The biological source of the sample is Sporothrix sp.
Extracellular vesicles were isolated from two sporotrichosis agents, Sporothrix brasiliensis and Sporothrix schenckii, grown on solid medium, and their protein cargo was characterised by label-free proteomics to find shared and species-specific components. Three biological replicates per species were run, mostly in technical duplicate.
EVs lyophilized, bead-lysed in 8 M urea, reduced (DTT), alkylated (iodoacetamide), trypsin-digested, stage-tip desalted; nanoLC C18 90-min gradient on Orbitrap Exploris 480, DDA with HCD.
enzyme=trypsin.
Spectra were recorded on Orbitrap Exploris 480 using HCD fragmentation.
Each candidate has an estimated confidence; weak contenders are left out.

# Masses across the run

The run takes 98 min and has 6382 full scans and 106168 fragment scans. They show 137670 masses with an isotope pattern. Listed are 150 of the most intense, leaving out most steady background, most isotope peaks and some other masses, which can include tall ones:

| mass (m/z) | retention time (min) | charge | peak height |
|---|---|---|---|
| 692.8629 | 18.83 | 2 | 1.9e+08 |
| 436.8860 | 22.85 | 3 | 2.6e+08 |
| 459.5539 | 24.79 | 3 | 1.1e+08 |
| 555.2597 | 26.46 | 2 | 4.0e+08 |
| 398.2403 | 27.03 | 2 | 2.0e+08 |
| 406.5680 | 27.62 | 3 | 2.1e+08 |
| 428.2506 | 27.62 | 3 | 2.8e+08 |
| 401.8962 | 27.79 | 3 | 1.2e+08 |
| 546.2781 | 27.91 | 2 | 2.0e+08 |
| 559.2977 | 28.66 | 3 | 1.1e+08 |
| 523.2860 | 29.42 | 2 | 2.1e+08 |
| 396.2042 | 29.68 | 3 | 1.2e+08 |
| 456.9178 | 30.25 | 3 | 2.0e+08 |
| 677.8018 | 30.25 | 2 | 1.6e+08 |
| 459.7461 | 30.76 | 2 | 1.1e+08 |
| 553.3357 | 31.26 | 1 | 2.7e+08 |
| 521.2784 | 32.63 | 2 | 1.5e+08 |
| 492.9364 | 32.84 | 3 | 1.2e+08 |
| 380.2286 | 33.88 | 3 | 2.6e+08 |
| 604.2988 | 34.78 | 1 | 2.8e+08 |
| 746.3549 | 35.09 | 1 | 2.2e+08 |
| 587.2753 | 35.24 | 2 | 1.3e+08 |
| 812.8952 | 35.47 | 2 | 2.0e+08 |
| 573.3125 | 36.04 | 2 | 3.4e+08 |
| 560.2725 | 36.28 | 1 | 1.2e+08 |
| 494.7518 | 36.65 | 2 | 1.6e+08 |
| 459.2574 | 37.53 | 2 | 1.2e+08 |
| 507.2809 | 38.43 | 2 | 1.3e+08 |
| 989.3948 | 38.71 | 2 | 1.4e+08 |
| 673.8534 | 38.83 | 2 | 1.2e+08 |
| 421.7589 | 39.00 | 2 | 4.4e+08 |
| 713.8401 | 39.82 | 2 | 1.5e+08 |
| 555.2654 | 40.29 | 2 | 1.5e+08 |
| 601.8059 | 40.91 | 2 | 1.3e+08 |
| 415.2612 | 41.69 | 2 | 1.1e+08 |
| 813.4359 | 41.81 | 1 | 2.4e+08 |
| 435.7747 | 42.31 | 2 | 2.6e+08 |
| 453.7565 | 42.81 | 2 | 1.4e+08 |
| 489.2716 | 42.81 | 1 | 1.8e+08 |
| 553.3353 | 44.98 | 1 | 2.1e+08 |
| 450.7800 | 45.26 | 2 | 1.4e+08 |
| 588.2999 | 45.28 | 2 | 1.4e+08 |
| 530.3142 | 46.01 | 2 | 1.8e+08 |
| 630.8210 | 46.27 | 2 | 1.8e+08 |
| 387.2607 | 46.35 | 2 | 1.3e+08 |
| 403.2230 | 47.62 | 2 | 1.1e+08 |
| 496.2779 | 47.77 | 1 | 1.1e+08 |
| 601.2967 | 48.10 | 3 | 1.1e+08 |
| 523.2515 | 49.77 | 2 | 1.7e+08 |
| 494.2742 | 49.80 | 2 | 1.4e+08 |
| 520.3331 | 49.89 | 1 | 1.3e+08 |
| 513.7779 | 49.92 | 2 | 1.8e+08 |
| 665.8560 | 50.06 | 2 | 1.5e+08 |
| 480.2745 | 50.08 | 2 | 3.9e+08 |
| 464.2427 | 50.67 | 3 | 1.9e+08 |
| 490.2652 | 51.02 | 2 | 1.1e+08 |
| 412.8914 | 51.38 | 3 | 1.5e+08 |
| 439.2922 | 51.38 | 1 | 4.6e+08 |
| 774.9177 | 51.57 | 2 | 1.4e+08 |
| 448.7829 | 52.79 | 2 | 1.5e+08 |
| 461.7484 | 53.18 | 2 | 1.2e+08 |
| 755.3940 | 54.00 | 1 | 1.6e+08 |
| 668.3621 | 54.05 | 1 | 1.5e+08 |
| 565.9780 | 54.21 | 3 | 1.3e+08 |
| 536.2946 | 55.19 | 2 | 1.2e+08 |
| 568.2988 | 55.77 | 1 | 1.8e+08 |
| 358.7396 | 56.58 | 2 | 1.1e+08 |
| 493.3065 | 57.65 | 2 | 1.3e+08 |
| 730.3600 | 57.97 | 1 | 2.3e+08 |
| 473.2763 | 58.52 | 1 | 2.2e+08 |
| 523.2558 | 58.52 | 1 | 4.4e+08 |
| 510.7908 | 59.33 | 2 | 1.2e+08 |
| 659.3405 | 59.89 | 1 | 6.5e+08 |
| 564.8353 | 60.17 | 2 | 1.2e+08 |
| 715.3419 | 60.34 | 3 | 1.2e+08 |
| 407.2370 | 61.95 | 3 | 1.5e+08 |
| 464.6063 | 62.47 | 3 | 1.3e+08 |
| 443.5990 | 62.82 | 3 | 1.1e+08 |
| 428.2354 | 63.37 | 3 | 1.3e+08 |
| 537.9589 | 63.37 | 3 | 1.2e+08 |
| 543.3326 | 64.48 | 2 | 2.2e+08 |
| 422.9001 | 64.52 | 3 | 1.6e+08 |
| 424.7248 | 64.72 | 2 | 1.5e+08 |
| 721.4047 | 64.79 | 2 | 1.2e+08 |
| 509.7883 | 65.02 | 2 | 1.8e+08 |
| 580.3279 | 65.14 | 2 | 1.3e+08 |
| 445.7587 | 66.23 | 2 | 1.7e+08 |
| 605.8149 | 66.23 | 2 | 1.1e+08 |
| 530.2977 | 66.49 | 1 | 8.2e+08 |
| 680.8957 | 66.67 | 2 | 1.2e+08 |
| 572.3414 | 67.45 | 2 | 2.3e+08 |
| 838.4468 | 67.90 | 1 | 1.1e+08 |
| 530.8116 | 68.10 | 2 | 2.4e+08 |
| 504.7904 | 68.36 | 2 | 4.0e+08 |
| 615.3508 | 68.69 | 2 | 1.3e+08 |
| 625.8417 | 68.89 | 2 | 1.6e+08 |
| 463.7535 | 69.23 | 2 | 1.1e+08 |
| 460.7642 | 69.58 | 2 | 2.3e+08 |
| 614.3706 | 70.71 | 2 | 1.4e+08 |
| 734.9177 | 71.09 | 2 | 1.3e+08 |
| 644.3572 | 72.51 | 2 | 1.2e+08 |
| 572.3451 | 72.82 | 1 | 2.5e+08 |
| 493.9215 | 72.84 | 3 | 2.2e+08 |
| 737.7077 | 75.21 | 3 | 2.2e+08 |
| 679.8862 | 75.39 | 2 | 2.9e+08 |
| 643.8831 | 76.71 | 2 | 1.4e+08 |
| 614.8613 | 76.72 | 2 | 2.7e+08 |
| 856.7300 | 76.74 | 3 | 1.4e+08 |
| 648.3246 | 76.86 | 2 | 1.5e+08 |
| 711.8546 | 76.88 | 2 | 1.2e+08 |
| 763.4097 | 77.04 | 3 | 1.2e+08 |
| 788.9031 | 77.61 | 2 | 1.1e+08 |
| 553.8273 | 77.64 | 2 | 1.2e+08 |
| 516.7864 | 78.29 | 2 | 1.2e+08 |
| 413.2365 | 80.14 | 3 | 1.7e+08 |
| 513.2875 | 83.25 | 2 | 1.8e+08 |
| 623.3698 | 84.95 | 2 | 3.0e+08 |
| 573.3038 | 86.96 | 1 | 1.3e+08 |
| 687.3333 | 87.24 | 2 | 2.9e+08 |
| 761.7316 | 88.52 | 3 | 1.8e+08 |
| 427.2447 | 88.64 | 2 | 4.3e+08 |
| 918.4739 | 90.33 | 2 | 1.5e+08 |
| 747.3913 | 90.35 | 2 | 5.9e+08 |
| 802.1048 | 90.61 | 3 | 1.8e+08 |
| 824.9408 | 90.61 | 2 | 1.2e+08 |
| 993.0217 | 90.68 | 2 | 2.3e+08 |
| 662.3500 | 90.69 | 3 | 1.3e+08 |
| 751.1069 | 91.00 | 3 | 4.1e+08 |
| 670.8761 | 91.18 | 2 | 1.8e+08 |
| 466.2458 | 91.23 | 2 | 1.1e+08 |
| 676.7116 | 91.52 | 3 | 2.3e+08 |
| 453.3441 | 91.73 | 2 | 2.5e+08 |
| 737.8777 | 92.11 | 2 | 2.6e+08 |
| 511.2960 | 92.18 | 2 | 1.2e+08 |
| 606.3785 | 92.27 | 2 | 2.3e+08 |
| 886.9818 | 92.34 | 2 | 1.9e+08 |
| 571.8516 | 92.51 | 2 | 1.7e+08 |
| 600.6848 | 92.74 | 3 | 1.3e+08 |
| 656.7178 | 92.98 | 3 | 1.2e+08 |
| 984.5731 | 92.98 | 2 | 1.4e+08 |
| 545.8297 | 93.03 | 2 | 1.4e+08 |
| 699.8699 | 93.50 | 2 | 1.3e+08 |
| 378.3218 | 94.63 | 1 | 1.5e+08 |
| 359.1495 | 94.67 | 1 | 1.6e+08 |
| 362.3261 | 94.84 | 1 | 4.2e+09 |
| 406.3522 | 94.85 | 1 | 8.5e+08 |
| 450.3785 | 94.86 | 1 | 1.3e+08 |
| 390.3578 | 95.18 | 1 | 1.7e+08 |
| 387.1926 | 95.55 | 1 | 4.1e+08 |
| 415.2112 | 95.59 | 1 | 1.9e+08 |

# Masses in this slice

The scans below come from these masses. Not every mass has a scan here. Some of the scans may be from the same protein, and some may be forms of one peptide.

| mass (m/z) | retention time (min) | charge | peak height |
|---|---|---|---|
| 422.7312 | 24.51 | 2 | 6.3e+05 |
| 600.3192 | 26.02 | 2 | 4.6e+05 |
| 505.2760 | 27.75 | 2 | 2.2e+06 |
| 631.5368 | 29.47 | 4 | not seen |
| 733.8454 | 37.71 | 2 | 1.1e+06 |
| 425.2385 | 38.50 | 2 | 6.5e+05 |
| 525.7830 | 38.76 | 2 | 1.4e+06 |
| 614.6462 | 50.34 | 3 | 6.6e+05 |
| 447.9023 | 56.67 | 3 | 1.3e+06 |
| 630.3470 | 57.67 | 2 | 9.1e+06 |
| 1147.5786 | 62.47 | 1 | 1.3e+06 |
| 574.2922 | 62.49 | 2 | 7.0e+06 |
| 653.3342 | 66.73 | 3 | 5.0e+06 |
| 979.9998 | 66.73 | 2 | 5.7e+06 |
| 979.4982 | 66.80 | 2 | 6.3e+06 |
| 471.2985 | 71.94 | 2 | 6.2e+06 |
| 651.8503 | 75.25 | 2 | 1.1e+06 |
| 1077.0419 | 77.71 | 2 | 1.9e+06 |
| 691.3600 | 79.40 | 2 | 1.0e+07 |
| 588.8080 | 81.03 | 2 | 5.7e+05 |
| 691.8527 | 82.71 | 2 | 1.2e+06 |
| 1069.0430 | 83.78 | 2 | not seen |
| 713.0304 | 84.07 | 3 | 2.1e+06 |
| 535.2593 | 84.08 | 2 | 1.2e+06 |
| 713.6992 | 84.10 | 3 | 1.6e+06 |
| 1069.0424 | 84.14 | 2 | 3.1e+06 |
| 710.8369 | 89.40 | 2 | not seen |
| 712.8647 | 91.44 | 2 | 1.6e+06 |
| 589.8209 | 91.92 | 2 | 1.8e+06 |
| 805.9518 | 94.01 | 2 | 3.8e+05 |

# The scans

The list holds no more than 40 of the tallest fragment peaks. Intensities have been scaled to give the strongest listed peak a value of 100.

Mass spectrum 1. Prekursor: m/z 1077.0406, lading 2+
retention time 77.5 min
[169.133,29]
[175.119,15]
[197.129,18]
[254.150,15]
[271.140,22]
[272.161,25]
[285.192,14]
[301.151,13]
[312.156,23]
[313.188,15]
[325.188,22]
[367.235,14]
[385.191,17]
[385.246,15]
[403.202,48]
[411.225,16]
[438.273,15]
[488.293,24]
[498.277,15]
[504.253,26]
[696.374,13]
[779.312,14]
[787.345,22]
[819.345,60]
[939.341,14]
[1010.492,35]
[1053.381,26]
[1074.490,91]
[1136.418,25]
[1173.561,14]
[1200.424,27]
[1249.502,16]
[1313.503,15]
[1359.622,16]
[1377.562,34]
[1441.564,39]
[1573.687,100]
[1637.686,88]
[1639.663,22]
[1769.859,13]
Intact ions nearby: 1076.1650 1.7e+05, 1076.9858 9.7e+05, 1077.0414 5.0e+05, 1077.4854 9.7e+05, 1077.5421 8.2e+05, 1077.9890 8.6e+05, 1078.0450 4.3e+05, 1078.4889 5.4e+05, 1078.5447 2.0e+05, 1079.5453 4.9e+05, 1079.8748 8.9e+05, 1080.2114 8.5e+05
First choice: AGAVAPIDVWVPAGNTGM(+15.99)EPGK, probability 0.60
Fragment matches:
1074.490 → y11
1173.561 → y12
1359.622 → y13
1010.492 → y11-CH4SO

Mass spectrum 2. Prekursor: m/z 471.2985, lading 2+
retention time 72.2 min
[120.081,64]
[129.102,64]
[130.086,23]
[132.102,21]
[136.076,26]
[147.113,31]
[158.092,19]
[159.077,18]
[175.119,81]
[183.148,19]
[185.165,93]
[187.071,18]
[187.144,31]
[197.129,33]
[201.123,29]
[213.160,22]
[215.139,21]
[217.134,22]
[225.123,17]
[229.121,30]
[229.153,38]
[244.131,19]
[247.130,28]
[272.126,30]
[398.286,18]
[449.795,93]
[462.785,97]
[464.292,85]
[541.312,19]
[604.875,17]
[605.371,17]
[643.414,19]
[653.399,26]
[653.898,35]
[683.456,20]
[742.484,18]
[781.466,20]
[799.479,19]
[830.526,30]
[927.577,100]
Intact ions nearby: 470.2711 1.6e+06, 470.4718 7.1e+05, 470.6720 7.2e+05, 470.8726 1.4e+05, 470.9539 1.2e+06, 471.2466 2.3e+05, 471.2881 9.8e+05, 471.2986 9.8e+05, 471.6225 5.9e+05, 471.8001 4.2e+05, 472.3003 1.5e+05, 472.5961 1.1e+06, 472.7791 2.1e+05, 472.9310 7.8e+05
First choice: (+43.01)-RVIELLR, probability 0.70
Fragment matches:
175.119 → y1
643.414 → y5
742.484 → y6
541.312 → b4
158.092 → y1-NH3
462.785 → precursor-NH3^2

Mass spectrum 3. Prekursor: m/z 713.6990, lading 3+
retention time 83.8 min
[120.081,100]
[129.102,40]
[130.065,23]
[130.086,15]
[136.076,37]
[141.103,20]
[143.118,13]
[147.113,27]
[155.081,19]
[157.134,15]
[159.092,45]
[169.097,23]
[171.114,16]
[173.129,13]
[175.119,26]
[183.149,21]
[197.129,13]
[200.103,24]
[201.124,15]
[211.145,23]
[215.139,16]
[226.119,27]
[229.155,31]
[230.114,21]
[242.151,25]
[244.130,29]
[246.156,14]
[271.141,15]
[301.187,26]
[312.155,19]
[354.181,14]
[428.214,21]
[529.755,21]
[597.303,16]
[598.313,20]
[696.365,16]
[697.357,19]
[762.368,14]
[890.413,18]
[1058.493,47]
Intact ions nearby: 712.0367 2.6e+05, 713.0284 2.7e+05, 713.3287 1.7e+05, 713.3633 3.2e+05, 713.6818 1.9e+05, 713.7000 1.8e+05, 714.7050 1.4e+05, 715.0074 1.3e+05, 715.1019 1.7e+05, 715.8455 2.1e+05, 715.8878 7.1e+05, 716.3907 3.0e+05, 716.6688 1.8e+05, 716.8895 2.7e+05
First choice: AGAVAPIDVWVPAGNTGMEPGK as its M+2 isotope, probability 0.60
Fragment matches:
147.113 → y1
301.187 → y3
1058.493 → y11
529.755 → y11^2
200.103 → b3
129.102 → y1-H2O
130.086 → y1-NH3
226.119 → PAG internal
242.151 → AVA internal
159.092 → imm W

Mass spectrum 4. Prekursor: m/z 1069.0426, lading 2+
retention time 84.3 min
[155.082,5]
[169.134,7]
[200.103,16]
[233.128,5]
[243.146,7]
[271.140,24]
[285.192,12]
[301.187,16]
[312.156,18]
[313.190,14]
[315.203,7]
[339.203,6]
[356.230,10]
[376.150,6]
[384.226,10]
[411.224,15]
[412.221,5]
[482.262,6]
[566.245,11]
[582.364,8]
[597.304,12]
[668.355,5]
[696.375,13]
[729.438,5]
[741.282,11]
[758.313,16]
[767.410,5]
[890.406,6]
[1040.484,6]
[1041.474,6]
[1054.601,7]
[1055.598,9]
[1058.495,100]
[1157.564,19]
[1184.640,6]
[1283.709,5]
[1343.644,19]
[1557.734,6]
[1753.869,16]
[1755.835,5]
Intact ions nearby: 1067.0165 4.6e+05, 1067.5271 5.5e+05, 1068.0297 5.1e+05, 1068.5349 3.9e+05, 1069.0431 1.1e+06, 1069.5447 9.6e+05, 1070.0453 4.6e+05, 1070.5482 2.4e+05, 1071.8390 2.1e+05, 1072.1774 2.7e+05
First choice: AGAVAPIDVWVPAGNTGMEPGK, probability 0.90
Fragment matches:
301.187 → y3
890.406 → y9
1058.495 → y11
1157.564 → y12
1343.644 → y13
1557.734 → y15
200.103 → b3
412.221 → y4-H2O
1040.484 → y11-H2O
1041.474 → y11-NH3
155.082 → PG internal
339.203 → AVAP internal

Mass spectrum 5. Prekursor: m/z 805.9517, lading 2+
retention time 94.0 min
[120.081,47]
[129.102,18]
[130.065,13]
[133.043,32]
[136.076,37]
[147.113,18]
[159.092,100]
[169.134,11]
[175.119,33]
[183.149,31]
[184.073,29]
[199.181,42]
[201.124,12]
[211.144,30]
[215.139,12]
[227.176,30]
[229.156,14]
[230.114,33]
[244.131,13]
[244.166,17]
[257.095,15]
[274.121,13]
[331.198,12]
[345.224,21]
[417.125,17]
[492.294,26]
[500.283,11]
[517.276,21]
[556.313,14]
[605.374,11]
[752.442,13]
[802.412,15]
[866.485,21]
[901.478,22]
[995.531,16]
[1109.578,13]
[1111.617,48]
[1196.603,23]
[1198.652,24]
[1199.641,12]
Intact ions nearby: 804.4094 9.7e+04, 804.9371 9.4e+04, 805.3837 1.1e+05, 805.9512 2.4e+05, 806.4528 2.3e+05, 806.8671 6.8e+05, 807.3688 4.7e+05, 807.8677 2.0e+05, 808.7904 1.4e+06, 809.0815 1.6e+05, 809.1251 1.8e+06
First choice: LLWSPIVDAVWSPK, probability 0.99
Fragment matches:
147.113 → y1
244.166 → y2
331.198 → y3
517.276 → y4
802.412 → y7
901.478 → y8
1111.617 → y10
556.313 → y10^2
1198.652 → y11
227.176 → b2
500.283 → b4
129.102 → y1-H2O
199.181 → a2
159.092 → imm W

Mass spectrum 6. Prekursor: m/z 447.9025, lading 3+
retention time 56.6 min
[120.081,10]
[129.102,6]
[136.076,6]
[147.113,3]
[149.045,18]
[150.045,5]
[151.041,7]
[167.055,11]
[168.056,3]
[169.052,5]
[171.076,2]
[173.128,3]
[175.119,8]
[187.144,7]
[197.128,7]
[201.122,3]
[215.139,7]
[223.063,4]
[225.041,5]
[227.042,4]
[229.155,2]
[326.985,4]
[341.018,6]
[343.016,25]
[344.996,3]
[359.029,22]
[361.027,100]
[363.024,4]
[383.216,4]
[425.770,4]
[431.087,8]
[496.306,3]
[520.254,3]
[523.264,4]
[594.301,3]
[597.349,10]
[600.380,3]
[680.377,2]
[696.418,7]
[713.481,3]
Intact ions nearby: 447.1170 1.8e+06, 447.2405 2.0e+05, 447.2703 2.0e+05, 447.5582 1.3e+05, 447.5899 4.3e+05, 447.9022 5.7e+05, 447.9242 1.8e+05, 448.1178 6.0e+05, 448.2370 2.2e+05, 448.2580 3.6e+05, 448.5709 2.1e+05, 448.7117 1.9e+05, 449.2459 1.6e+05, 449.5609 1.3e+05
First choice: ETHLGPLANFSR, probability 0.90
Fragment matches:
175.119 → y1
523.264 → y4
594.301 → y5
520.254 → b5-H2O
120.081 → imm F

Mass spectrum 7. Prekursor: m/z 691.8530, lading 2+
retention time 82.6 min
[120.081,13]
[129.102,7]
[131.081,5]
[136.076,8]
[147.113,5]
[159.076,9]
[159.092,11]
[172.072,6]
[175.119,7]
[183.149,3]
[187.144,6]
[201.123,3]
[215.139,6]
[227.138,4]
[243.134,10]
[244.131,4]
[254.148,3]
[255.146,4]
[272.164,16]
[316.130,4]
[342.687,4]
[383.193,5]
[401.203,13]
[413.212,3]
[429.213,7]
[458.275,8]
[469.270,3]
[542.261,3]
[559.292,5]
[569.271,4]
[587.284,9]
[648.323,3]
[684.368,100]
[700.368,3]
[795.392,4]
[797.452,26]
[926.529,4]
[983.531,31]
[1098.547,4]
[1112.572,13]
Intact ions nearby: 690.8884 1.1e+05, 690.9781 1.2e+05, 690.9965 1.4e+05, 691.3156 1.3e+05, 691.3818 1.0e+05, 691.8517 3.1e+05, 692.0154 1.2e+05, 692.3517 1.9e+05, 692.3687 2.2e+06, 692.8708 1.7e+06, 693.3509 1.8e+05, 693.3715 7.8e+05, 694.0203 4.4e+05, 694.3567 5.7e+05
First choice: GNIGFVFTN(+0.98)GDLK, probability 0.70
Fragment matches:
147.113 → y1
648.323 → y6
795.392 → y7
1098.547 → y10
172.072 → b2
129.102 → y1-H2O
120.081 → imm F

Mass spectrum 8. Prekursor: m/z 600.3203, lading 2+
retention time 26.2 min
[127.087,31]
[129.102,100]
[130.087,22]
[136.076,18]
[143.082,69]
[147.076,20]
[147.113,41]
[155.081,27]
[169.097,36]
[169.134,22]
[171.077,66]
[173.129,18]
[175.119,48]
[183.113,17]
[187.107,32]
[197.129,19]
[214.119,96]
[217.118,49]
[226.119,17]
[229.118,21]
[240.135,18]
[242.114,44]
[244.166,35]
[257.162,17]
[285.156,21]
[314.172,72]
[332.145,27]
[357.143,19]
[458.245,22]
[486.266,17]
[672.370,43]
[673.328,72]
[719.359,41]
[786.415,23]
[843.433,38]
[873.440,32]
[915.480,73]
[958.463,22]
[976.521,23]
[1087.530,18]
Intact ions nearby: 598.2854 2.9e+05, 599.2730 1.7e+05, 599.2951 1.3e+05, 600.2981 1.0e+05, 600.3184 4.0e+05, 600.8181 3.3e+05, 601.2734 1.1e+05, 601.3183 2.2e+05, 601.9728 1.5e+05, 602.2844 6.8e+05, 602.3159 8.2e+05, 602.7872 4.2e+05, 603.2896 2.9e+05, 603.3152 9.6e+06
First choice: AAAAPVAAAEETK, probability 0.80
Fragment matches:
147.113 → y1
719.359 → y7
915.480 → y9
458.245 → y9^2
143.082 → b2
214.119 → b3
285.156 → b4
129.102 → y1-H2O
130.087 → y1-NH3
257.162 → a4
240.135 → AAP internal

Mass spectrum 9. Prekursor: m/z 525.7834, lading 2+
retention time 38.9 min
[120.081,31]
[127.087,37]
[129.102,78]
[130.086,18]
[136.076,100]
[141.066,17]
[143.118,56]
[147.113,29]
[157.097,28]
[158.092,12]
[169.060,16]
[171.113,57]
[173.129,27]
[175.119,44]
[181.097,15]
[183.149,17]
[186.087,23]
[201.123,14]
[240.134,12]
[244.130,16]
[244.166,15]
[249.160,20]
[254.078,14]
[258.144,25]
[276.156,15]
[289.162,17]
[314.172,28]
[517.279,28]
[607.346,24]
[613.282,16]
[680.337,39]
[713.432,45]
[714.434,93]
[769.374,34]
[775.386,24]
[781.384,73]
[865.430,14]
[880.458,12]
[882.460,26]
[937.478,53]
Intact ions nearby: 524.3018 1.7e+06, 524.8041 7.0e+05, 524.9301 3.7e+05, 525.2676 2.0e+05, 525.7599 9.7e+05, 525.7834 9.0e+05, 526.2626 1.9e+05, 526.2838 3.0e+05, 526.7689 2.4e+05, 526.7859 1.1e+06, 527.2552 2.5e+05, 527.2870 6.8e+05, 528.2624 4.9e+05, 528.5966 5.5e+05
First choice: IGVTYVENR, probability 0.99
Fragment matches:
175.119 → y1
289.162 → y2
517.279 → y4
680.337 → y5
781.384 → y6
880.458 → y7
937.478 → y8
171.113 → b2
158.092 → y1-NH3
143.118 → a2
240.134 → GVT-H2O internal
258.144 → GVT internal
136.076 → imm Y

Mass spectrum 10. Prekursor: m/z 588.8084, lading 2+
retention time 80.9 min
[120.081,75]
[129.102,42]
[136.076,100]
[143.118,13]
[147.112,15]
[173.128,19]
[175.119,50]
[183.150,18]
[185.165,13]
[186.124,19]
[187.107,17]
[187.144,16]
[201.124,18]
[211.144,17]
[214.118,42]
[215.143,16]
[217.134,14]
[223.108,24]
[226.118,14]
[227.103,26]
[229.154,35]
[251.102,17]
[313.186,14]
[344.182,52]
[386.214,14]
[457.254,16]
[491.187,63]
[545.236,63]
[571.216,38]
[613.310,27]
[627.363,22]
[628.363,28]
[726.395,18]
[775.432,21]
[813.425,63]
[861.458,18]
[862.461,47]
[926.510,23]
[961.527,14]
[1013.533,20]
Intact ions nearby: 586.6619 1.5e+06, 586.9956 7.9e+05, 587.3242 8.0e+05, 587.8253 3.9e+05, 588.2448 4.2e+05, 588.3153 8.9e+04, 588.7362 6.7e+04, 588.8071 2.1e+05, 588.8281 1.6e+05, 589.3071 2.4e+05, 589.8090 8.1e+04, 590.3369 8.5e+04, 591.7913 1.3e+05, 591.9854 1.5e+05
First choice: YSISLFQYR, probability 0.99
Fragment matches:
175.119 → y1
613.310 → y4
726.395 → y5
813.425 → y6
926.510 → y7
1013.533 → y8
251.102 → b2
223.108 → a2
120.081 → imm F
136.076 → imm Y

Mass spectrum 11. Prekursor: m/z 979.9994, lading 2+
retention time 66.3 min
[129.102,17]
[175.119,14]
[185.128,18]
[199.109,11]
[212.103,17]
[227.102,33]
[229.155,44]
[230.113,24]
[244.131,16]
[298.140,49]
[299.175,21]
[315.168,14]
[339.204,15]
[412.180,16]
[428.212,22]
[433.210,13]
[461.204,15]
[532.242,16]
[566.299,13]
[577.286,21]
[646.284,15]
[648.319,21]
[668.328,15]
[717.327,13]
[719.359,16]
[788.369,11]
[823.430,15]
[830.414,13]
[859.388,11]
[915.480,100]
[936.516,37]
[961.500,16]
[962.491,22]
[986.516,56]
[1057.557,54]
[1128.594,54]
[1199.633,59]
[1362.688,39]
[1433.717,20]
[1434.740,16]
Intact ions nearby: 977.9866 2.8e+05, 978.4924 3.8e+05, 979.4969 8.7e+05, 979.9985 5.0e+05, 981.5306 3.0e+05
First choice: IANPEAYAAAAPVAAAEETK as its M+1 isotope, probability 0.99
Fragment matches:
577.286 → y5
648.319 → y6
719.359 → y7
915.480 → y9
986.516 → y10
1057.557 → y11
1128.594 → y12
1199.633 → y13
1362.688 → y14
1433.717 → y15
185.128 → b2
299.175 → b3
830.414 → b8
129.102 → y1-H2O
1434.740 → b16-H2O
199.109 → PE-CO internal
212.103 → NP internal
227.102 → PE internal
298.140 → PEA internal
339.204 → AAPV internal
461.204 → PEAY internal
532.242 → PEAYA internal

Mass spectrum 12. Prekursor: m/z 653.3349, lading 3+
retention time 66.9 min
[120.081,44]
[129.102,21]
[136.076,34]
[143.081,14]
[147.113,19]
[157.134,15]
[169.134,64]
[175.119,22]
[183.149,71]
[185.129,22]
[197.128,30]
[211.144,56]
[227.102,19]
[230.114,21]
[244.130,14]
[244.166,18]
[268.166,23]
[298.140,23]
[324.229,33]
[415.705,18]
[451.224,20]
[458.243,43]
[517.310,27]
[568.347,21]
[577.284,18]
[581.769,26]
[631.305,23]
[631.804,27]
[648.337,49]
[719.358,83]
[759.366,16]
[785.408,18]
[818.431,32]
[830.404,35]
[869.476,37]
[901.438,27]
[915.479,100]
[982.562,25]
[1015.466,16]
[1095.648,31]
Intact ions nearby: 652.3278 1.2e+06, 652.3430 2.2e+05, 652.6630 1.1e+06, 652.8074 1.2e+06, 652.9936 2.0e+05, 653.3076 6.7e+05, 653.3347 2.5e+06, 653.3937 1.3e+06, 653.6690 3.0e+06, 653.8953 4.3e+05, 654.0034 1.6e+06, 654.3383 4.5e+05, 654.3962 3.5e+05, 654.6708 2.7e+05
First choice: IANPEAYAAAAPVAAAEETK, probability 0.90
Fragment matches:
147.113 → y1
577.284 → y5
719.358 → y7
818.431 → y8
915.479 → y9
458.243 → y9^2
185.129 → b2
759.366 → b7
830.404 → b8
901.438 → b9
129.102 → y1-H2O
157.134 → a2
268.166 → APV internal
298.140 → PEA internal
136.076 → imm Y

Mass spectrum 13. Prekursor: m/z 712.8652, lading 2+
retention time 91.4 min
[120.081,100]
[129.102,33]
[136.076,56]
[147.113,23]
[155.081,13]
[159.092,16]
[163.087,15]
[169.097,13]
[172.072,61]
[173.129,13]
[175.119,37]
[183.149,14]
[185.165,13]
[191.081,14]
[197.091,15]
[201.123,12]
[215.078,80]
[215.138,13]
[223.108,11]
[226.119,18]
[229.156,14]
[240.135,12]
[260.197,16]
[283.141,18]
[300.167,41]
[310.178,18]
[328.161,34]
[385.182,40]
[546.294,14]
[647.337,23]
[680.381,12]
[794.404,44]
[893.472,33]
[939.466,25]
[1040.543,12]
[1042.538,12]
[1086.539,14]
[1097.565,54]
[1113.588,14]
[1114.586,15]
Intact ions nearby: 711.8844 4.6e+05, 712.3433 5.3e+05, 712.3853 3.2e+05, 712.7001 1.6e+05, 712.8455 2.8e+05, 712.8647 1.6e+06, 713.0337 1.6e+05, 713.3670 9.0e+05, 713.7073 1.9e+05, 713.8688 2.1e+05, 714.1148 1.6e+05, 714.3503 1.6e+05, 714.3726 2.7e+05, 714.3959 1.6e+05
First choice: (+43.01)-GNIGFVFTNGDLK, probability 0.85
Fragment matches:
147.113 → y1
260.197 → y2
546.294 → y5
647.337 → y6
794.404 → y7
893.472 → y8
1040.543 → y9
1097.565 → y10
215.078 → b2
328.161 → b3
385.182 → b4
129.102 → y1-H2O
300.167 → a3
172.072 → NG internal
120.081 → imm F

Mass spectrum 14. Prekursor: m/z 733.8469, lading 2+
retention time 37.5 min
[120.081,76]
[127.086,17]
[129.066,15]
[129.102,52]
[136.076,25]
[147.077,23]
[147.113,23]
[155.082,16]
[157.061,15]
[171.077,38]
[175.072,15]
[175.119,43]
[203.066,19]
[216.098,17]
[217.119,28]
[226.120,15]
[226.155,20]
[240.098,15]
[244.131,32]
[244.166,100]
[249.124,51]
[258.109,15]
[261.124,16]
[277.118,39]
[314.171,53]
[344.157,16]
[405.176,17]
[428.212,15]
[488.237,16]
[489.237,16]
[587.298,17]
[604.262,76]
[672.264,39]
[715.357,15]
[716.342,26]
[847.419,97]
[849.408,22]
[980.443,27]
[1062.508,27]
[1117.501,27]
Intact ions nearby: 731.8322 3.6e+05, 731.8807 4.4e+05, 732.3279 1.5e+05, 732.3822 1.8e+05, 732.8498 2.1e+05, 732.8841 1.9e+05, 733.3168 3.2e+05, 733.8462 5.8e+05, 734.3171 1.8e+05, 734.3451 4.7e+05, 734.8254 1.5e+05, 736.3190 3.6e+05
First choice: FEQSQPYVEDPK, probability 0.99
Fragment matches:
147.113 → y1
244.166 → y2
488.237 → y4
587.298 → y5
847.419 → y7
1062.508 → y9
277.118 → b2
405.176 → b3
129.102 → y1-H2O
226.155 → y2-H2O
249.124 → a2
344.157 → QSQ internal
489.237 → PYVE internal
604.262 → PYVED internal
120.081 → imm F
136.076 → imm Y

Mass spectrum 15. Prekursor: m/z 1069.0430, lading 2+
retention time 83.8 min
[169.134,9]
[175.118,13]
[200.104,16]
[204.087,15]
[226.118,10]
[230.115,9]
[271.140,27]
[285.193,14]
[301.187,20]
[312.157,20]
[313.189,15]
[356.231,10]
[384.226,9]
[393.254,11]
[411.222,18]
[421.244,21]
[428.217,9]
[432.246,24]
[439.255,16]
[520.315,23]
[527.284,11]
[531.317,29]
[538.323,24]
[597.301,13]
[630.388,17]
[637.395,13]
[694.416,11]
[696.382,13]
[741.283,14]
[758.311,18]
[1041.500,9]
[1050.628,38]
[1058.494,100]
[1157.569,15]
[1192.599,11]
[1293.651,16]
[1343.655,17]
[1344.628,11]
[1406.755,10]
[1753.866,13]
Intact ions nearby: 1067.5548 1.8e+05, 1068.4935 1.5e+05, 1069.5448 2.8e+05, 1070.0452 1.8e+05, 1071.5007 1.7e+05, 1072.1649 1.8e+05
Same precursor as scan 4. Shared peaks include that scan's b3, y3, y11, y12 and y13.
First choice: AGAVAPIDVWVPAGNTGMEPGK, probability 0.60
Fragment matches:
301.187 → y3
1058.494 → y11
1157.569 → y12
1343.655 → y13
200.104 → b3
226.118 → PAG internal

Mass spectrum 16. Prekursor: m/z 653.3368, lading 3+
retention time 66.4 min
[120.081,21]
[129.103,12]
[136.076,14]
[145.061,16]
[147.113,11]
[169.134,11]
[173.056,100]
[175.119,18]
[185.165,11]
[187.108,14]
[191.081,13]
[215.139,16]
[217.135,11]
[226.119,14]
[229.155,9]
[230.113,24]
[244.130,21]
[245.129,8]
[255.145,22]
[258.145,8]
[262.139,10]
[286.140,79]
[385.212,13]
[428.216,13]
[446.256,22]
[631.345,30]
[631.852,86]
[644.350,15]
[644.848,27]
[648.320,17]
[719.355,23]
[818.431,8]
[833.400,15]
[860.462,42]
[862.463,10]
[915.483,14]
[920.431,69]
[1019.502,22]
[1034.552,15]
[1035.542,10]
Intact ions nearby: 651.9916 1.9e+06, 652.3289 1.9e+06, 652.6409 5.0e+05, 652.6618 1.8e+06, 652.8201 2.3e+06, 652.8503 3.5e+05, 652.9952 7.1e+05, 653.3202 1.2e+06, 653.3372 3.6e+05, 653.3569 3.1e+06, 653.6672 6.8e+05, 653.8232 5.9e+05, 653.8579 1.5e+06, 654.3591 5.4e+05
Same precursor as scan 12. Recurring here: that scan's y1, y7, y8 and y9.
First choice: IANPEAYAAAAPVAAAEETK, probability 0.90
Fragment matches:
147.113 → y1
648.320 → y6
719.355 → y7
818.431 → y8
915.483 → y9
129.103 → y1-H2O
136.076 → imm Y

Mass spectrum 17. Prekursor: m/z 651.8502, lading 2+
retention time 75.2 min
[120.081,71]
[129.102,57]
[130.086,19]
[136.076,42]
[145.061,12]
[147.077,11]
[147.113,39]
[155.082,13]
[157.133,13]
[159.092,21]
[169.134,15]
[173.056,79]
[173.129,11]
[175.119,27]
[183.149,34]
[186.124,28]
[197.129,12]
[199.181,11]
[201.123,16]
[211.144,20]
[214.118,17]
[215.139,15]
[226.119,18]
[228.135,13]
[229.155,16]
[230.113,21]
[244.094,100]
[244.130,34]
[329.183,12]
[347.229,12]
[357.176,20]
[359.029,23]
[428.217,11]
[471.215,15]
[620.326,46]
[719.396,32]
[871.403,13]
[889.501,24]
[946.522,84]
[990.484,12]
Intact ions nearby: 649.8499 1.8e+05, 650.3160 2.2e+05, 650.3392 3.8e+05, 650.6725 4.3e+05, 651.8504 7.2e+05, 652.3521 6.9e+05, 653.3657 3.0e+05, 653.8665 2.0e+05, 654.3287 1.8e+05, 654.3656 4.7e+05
First choice: (+43.01)-EALGGVLGSESLK, probability 0.90
Fragment matches:
147.113 → y1
347.229 → y3
620.326 → y6
889.501 → y9
946.522 → y10
173.056 → b1
244.094 → b2
357.176 → b3
129.102 → y1-H2O
130.086 → y1-NH3
145.061 → a1
329.183 → a3
173.129 → SL-CO internal
201.123 → SL internal
214.118 → GGV internal
228.135 → LGG internal

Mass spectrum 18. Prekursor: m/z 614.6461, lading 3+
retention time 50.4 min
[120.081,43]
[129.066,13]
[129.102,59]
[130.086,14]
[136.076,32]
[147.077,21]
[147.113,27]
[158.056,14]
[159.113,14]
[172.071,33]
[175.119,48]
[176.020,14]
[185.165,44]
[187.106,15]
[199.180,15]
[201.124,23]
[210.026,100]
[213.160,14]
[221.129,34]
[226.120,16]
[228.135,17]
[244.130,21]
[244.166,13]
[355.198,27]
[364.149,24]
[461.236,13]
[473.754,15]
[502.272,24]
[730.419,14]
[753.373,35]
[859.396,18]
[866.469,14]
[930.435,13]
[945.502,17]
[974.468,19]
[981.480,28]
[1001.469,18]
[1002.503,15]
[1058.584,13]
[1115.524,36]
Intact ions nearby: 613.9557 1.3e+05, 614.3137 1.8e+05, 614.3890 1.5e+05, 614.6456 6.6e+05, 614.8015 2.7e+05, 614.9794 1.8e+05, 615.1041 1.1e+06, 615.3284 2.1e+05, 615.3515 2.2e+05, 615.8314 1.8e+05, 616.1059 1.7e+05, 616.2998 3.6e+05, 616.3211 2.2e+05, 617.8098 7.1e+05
First choice: IVSVDNVSSQQMHEIR, probability 0.50
Fragment matches:
175.119 → y1
1115.524 → y9
213.160 → b2
185.165 → a2

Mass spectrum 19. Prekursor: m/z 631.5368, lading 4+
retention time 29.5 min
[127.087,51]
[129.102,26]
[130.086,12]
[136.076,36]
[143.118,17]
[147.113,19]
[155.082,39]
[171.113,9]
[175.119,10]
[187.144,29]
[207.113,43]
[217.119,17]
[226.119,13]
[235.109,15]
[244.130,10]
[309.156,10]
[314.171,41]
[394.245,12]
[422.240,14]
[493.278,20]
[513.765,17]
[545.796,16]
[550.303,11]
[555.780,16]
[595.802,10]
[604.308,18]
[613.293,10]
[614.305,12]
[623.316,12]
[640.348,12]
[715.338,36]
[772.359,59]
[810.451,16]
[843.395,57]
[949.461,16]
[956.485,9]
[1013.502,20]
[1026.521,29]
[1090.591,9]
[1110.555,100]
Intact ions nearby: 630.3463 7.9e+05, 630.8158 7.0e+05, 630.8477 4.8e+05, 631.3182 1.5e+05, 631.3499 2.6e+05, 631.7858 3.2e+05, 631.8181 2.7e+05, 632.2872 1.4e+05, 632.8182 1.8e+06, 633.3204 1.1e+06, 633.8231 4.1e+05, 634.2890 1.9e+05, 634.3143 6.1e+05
First choice: TIPQGDEDVDGNGHGTHC(+57.02)SGTIAGK, probability 0.60
Fragment matches:
147.113 → y1
613.293 → y12^2
129.102 → y1-H2O
130.086 → y1-NH3
1013.502 → y10-H2O
422.240 → b4-H2O
187.144 → a2

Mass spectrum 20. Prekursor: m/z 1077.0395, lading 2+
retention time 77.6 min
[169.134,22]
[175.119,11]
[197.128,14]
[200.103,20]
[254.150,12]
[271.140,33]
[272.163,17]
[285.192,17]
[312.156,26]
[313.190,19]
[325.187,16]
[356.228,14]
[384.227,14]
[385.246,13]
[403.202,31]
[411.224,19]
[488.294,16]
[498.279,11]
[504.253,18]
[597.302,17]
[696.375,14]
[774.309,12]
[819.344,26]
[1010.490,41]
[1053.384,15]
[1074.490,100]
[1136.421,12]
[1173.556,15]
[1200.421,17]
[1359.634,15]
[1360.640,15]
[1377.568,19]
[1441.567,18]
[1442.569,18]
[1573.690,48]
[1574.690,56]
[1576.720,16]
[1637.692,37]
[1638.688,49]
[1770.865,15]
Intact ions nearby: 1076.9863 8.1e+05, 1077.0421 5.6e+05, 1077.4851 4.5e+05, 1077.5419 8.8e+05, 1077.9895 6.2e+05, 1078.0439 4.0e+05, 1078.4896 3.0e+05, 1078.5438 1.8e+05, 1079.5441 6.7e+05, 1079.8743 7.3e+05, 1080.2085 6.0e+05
Relative to scan 4, the neutral mass is about 15.99 Da heavier. Recurring here: that scan's b3. Moved by the same mass: scan 4's y11 to 1074.490, y12 to 1173.556, y13 to 1359.634.
First choice: AGAVAPIDVWVPAGNTGM(+15.99)EPGK, probability 0.60
Fragment matches:
1074.490 → y11
1173.556 → y12
1359.634 → y13
200.103 → b3
1010.490 → y11-CH4SO
1360.640 → y13 isotope

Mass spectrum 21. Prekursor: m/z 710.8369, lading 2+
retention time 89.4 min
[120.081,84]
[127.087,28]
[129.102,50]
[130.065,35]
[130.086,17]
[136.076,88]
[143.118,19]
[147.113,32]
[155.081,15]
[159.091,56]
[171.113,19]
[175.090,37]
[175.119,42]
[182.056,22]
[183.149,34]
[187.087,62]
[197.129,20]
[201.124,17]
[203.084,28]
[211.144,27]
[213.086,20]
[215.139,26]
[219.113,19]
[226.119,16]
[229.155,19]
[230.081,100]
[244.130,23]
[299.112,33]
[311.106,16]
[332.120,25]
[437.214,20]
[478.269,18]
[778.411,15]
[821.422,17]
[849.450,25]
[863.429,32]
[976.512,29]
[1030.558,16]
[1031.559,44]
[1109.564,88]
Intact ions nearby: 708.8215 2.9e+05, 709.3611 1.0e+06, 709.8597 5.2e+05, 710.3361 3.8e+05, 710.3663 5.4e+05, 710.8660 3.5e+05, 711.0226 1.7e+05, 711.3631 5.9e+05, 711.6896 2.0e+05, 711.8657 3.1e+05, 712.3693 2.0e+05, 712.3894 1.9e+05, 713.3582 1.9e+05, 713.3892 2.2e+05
First choice: YM(+15.99)PYALLDFDR as its M+1 isotope, probability 0.99
Fragment matches:
175.119 → y1
437.214 → y3
778.411 → y6
849.450 → y7
1109.564 → y9
311.106 → b2
120.081 → imm F
136.076 → imm Y

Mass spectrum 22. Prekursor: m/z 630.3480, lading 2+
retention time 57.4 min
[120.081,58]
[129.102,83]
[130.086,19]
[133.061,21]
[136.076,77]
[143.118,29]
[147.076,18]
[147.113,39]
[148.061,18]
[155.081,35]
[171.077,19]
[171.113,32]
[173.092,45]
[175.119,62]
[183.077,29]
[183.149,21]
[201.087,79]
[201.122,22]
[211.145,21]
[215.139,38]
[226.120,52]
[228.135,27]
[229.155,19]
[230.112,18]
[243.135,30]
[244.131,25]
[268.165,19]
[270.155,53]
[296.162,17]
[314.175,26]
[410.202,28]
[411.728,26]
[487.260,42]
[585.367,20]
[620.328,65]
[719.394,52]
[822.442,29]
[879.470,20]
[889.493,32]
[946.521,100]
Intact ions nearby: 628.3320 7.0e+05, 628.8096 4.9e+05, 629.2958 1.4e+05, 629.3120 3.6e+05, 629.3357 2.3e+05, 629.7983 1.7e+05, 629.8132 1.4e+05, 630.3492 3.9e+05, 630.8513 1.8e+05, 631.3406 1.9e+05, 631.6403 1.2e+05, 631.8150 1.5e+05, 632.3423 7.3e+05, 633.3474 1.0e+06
Relative to scan 17, the neutral mass is about 43.00 Da lighter. Shared peaks include that scan's y1, y6, y9 and y10. Moved by the same mass: that scan's b2 to 201.087, b3 to 314.175.
First choice: EALGGVLGSESLK, probability 0.85
Fragment matches:
147.113 → y1
620.328 → y6
889.493 → y9
946.521 → y10
201.087 → b2
314.175 → b3
129.102 → y1-H2O
130.086 → y1-NH3
183.077 → b2-H2O
296.162 → b3-H2O
410.202 → b5-H2O
173.092 → a2
228.135 → LGG internal

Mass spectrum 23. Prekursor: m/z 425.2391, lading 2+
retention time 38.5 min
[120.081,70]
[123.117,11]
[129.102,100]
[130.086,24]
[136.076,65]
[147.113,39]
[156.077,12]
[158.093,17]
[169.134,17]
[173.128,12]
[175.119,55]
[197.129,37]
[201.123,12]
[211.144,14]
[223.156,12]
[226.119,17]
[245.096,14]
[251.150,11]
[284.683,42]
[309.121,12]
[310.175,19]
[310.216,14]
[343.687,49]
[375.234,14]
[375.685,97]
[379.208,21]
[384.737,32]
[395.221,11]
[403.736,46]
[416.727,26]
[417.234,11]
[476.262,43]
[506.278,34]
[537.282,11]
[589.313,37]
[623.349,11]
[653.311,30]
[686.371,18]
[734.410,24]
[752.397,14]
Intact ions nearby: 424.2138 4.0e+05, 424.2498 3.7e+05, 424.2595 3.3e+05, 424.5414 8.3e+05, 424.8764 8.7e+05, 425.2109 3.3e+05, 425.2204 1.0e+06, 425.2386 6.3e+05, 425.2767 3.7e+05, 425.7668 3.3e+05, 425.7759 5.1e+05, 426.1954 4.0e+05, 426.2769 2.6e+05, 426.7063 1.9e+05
First choice: (+43.01)-RLGTFGR, probability 0.25
Fragment matches:
175.119 → y1
379.208 → y3
537.282 → y5
158.093 → y1-NH3
416.727 → precursor-NH3^2
120.081 → imm F

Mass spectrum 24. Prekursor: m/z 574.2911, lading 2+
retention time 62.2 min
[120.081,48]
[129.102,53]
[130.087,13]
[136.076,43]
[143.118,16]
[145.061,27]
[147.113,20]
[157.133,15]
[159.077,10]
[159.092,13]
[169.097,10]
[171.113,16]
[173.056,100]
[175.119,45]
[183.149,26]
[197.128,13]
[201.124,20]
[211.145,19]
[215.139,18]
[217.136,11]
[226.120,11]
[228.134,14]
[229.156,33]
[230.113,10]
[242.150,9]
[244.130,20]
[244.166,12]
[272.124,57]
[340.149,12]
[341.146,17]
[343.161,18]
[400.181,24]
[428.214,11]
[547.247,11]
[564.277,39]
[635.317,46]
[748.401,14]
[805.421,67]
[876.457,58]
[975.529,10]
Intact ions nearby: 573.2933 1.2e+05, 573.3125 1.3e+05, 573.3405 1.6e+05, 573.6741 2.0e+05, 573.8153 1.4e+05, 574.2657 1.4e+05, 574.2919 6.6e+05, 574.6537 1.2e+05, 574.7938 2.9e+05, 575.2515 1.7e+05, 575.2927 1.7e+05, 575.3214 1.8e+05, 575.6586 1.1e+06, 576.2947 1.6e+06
First choice: (+43.01)-EVAGLAPYER, probability 0.90
Fragment matches:
175.119 → y1
564.277 → y4
635.317 → y5
748.401 → y6
805.421 → y7
876.457 → y8
975.529 → y9
173.056 → b1
272.124 → b2
343.161 → b3
400.181 → b4
547.247 → y4-NH3
145.061 → a1
244.130 → a2
143.118 → VA-CO internal
169.097 → AP internal
171.113 → VA internal
228.134 → VAG internal
242.150 → AGL internal
136.076 → imm Y

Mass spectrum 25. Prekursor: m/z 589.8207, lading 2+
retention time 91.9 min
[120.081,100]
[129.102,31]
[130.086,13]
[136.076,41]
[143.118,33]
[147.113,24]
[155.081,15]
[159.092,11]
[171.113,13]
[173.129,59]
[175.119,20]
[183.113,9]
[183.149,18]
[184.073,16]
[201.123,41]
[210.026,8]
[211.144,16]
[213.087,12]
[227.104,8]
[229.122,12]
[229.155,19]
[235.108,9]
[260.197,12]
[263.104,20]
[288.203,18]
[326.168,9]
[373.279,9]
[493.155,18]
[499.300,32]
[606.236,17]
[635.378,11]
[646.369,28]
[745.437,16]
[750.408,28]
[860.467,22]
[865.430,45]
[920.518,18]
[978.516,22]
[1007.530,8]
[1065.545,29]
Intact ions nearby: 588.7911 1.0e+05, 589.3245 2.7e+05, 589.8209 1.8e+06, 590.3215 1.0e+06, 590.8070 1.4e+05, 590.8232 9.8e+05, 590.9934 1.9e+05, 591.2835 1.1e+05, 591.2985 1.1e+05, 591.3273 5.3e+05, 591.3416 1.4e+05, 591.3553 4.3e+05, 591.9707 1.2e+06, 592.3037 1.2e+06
First choice: LSIDDFDLLK, probability 0.99
Fragment matches:
147.113 → y1
260.197 → y2
373.279 → y3
635.378 → y5
750.408 → y6
865.430 → y7
978.516 → y8
1065.545 → y9
201.123 → b2
129.102 → y1-H2O
130.086 → y1-NH3
183.113 → b2-H2O
173.129 → a2
235.108 → DF-CO internal
263.104 → DF internal
493.155 → DDFD internal
120.081 → imm F

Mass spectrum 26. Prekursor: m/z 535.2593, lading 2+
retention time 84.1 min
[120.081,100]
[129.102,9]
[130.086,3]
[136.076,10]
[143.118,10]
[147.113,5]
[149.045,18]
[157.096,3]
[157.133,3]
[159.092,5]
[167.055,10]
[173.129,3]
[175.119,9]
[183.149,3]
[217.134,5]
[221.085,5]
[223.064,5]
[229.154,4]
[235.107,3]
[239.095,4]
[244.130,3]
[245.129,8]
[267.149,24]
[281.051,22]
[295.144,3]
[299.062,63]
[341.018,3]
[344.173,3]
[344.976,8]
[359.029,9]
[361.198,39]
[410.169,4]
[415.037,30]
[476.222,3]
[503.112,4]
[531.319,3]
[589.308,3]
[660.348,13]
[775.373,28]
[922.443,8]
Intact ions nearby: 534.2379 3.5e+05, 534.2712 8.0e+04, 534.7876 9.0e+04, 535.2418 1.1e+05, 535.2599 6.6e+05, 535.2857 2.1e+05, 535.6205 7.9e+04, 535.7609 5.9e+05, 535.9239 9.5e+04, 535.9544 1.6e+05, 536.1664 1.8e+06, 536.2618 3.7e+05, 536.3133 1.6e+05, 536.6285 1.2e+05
First choice: FFDAIDWR, probability 0.99
Fragment matches:
175.119 → y1
361.198 → y2
476.222 → y3
589.308 → y4
660.348 → y5
775.373 → y6
922.443 → y7
295.144 → b2
410.169 → b3
344.173 → y2-NH3
267.149 → a2
120.081 → imm F
159.092 → imm W

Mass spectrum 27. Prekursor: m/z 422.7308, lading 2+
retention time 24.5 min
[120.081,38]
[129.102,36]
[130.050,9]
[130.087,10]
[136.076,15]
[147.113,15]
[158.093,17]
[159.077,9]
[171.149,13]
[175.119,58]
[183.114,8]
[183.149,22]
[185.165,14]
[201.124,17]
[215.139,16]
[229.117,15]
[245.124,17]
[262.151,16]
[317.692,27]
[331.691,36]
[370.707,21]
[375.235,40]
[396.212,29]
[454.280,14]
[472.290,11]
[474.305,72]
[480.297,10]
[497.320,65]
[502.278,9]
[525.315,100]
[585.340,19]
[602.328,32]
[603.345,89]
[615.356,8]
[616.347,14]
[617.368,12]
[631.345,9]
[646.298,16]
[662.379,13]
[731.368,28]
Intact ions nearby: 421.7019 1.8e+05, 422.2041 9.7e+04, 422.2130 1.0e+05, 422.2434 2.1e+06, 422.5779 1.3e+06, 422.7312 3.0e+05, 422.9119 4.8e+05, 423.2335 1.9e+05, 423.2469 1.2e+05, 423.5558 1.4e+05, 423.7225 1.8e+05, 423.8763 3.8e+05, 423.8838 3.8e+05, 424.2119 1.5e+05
First choice: LDGSPISR, probability 0.99
Fragment matches:
175.119 → y1
262.151 → y2
375.235 → y3
472.290 → y4
616.347 → y6
731.368 → y7
229.117 → b2
158.093 → y1-NH3
245.124 → y2-NH3
454.280 → y4-H2O
201.124 → a2

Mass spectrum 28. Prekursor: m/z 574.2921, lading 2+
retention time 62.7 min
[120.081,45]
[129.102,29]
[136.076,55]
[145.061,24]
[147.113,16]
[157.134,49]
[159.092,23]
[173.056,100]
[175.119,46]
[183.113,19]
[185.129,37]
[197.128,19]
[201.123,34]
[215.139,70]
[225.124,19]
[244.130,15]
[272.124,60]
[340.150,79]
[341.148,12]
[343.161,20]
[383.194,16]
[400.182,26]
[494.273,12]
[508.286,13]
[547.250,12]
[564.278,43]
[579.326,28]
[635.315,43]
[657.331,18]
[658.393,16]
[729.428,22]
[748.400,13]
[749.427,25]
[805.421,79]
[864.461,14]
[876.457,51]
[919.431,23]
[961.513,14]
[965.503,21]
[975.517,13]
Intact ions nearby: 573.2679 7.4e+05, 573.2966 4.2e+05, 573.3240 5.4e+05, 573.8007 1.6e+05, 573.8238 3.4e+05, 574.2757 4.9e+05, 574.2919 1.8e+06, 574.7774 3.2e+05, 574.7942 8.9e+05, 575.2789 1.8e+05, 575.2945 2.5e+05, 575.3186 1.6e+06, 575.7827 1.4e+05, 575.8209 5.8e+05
Same precursor as scan 24. Shared peaks include that scan's b4, y1, y4, y5, y6, y7, y8 and y9.
First choice: (+43.01)-EVAGLAPYER, probability 0.90
Fragment matches:
175.119 → y1
564.278 → y4
635.315 → y5
748.400 → y6
805.421 → y7
876.457 → y8
975.517 → y9
173.056 → b1
272.124 → b2
343.161 → b3
400.182 → b4
547.250 → y4-NH3
145.061 → a1
244.130 → a2
157.134 → LA-CO internal
185.129 → LA internal
136.076 → imm Y

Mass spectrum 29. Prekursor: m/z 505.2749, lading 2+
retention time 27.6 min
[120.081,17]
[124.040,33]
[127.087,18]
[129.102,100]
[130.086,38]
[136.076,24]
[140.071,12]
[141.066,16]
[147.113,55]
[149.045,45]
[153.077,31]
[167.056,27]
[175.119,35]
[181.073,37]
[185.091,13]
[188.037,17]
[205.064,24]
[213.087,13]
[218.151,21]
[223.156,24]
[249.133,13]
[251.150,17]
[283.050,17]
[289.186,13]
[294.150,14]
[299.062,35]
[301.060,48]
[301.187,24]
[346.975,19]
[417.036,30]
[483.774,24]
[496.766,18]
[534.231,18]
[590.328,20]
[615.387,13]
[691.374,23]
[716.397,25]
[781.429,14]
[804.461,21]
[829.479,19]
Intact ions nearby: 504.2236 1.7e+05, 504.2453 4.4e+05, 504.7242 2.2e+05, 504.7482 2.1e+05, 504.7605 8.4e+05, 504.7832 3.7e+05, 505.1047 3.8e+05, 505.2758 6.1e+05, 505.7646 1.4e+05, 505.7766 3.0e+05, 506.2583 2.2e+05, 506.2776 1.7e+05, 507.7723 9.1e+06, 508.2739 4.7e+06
First choice: (+43.01)-HIEQVAAAK, probability 0.90
Fragment matches:
147.113 → y1
218.151 → y2
289.186 → y3
716.397 → y7
829.479 → y8
181.073 → b1
294.150 → b2
129.102 → y1-H2O
130.086 → y1-NH3
534.231 → b4-NH3
153.077 → a1
496.766 → precursor-NH3^2

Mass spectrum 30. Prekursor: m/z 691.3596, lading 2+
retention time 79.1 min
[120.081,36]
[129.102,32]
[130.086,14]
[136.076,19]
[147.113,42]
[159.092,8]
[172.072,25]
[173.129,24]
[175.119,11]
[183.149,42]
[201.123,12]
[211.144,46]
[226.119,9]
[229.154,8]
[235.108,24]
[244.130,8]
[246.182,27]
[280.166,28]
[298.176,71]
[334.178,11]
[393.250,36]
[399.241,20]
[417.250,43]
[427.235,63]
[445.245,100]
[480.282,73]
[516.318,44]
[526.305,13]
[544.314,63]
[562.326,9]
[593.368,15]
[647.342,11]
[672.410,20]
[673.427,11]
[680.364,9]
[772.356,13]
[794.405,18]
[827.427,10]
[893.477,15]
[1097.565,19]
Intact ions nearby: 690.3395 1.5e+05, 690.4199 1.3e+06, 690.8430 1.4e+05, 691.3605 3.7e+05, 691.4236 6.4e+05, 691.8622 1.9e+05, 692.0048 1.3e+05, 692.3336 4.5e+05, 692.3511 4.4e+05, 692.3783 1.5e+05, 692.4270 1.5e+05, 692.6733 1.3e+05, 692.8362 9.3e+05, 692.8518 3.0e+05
Compared with scan 13, the neutral mass is about 43.01 Da lighter. Shared peaks include that scan's y1, y6, y7, y8 and y10. Moved by the same mass: scan 13's b2 to 172.072.
First choice: GNIGFVFTNGDLK, probability 0.99
Fragment matches:
147.113 → y1
647.342 → y6
794.405 → y7
893.477 → y8
1097.565 → y10
172.072 → b2
129.102 → y1-H2O
130.086 → y1-NH3
120.081 → imm F

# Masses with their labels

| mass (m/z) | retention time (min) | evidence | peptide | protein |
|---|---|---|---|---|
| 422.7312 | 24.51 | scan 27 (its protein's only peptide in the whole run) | LDGSPISR | Squalene monooxygenase (A0ABP0CFW0) (rests on one peptide) |
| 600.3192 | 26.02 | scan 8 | AAAAPVAAAEETK (uncertain) | RPP0, if the peptide is right |
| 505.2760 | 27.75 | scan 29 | (+43.01)-HIEQVAAAK | PRB1 |
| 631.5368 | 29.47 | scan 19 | TIPQGDEDVDGNGHGTHC(+57.02)SGTIAGK (uncertain) | PRB1, if the peptide is right |
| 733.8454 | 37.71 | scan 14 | FEQSQPYVEDPK | YPK2 |
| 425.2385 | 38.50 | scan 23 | (+43.01)-RLGTFGR (only a guess) | rpl36, if the peptide is right |
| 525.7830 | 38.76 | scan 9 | IGVTYVENR | YPK2 |
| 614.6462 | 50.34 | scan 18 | IVSVDNVSSQQMHEIR (uncertain) | RPP0, if the peptide is right |
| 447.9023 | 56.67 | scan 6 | ETHLGPLANFSR | a variant or close relative of YPK2 |
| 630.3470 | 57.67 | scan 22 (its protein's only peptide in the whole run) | EALGGVLGSESLK | CsbD-like domain-containing protein (A0ABP0BR33) (rests on one peptide) |
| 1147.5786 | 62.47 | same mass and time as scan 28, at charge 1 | (+43.01)-EVAGLAPYER | rpl36 |
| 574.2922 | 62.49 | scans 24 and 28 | (+43.01)-EVAGLAPYER | rpl36 |
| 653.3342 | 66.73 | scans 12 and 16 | IANPEAYAAAAPVAAAEETK | RPP0 |
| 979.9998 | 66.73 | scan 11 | IANPEAYAAAAPVAAAEETK as its M+1 isotope | RPP0 |
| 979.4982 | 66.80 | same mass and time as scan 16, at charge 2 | IANPEAYAAAAPVAAAEETK | RPP0 |
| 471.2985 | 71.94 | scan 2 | (+43.01)-RVIELLR (uncertain) | rpl36, if the peptide is right |
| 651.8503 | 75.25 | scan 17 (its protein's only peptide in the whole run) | (+43.01)-EALGGVLGSESLK | CsbD-like domain-containing protein (A0ABP0BR33) (rests on one peptide) |
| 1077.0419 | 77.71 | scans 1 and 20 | AGAVAPIDVWVPAGNTGM(+15.99)EPGK (uncertain) | RPP0, if the peptide is right |
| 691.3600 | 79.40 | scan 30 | GNIGFVFTNGDLK | RPP0 |
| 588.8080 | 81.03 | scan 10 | YSISLFQYR | ILV1 |
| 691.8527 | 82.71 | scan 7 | GNIGFVFTN(+0.98)GDLK (uncertain) | RPP0, if the peptide is right |
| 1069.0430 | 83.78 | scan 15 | AGAVAPIDVWVPAGNTGMEPGK (uncertain) | RPP0, if the peptide is right |
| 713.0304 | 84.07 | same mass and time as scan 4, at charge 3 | AGAVAPIDVWVPAGNTGMEPGK | RPP0 |
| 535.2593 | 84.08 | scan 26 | FFDAIDWR | YPK2 |
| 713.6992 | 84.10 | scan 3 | AGAVAPIDVWVPAGNTGMEPGK as its M+2 isotope (uncertain) | RPP0, if the peptide is right |
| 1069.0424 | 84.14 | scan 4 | AGAVAPIDVWVPAGNTGMEPGK | RPP0 |
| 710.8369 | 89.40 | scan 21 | YM(+15.99)PYALLDFDR as its M+1 isotope | YPK2 |
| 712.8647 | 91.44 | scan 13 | (+43.01)-GNIGFVFTNGDLK | RPP0 |
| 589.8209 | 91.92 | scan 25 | LSIDDFDLLK | YPK2 |
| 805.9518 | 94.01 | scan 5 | LLWSPIVDAVWSPK | MFS transporter, PAT family, solute carrier family 33 (Acetyl-CoA transporter), member 1 (A0ABP0D4Y8) |

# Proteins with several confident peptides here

- Scans 4, 11, 12, 13, 16 and 30: 3 peptides of 60S acidic ribosomal protein P0 (RPP0, A0ABP0BDG4, Sporothrix eucalyptigena). These scans cover residues 82-94, 111-132 and 267-286 of its 312 residues. Scans 1, 3, 7, 8, 15, 18 and 20 may belong here too.
- Scans 6, 9, 14, 21, 25 and 26: 6 peptides of Serine/threonine-protein kinase (YPK2, A0ABP0C468, Sporothrix eucalyptigena) or of its close relatives.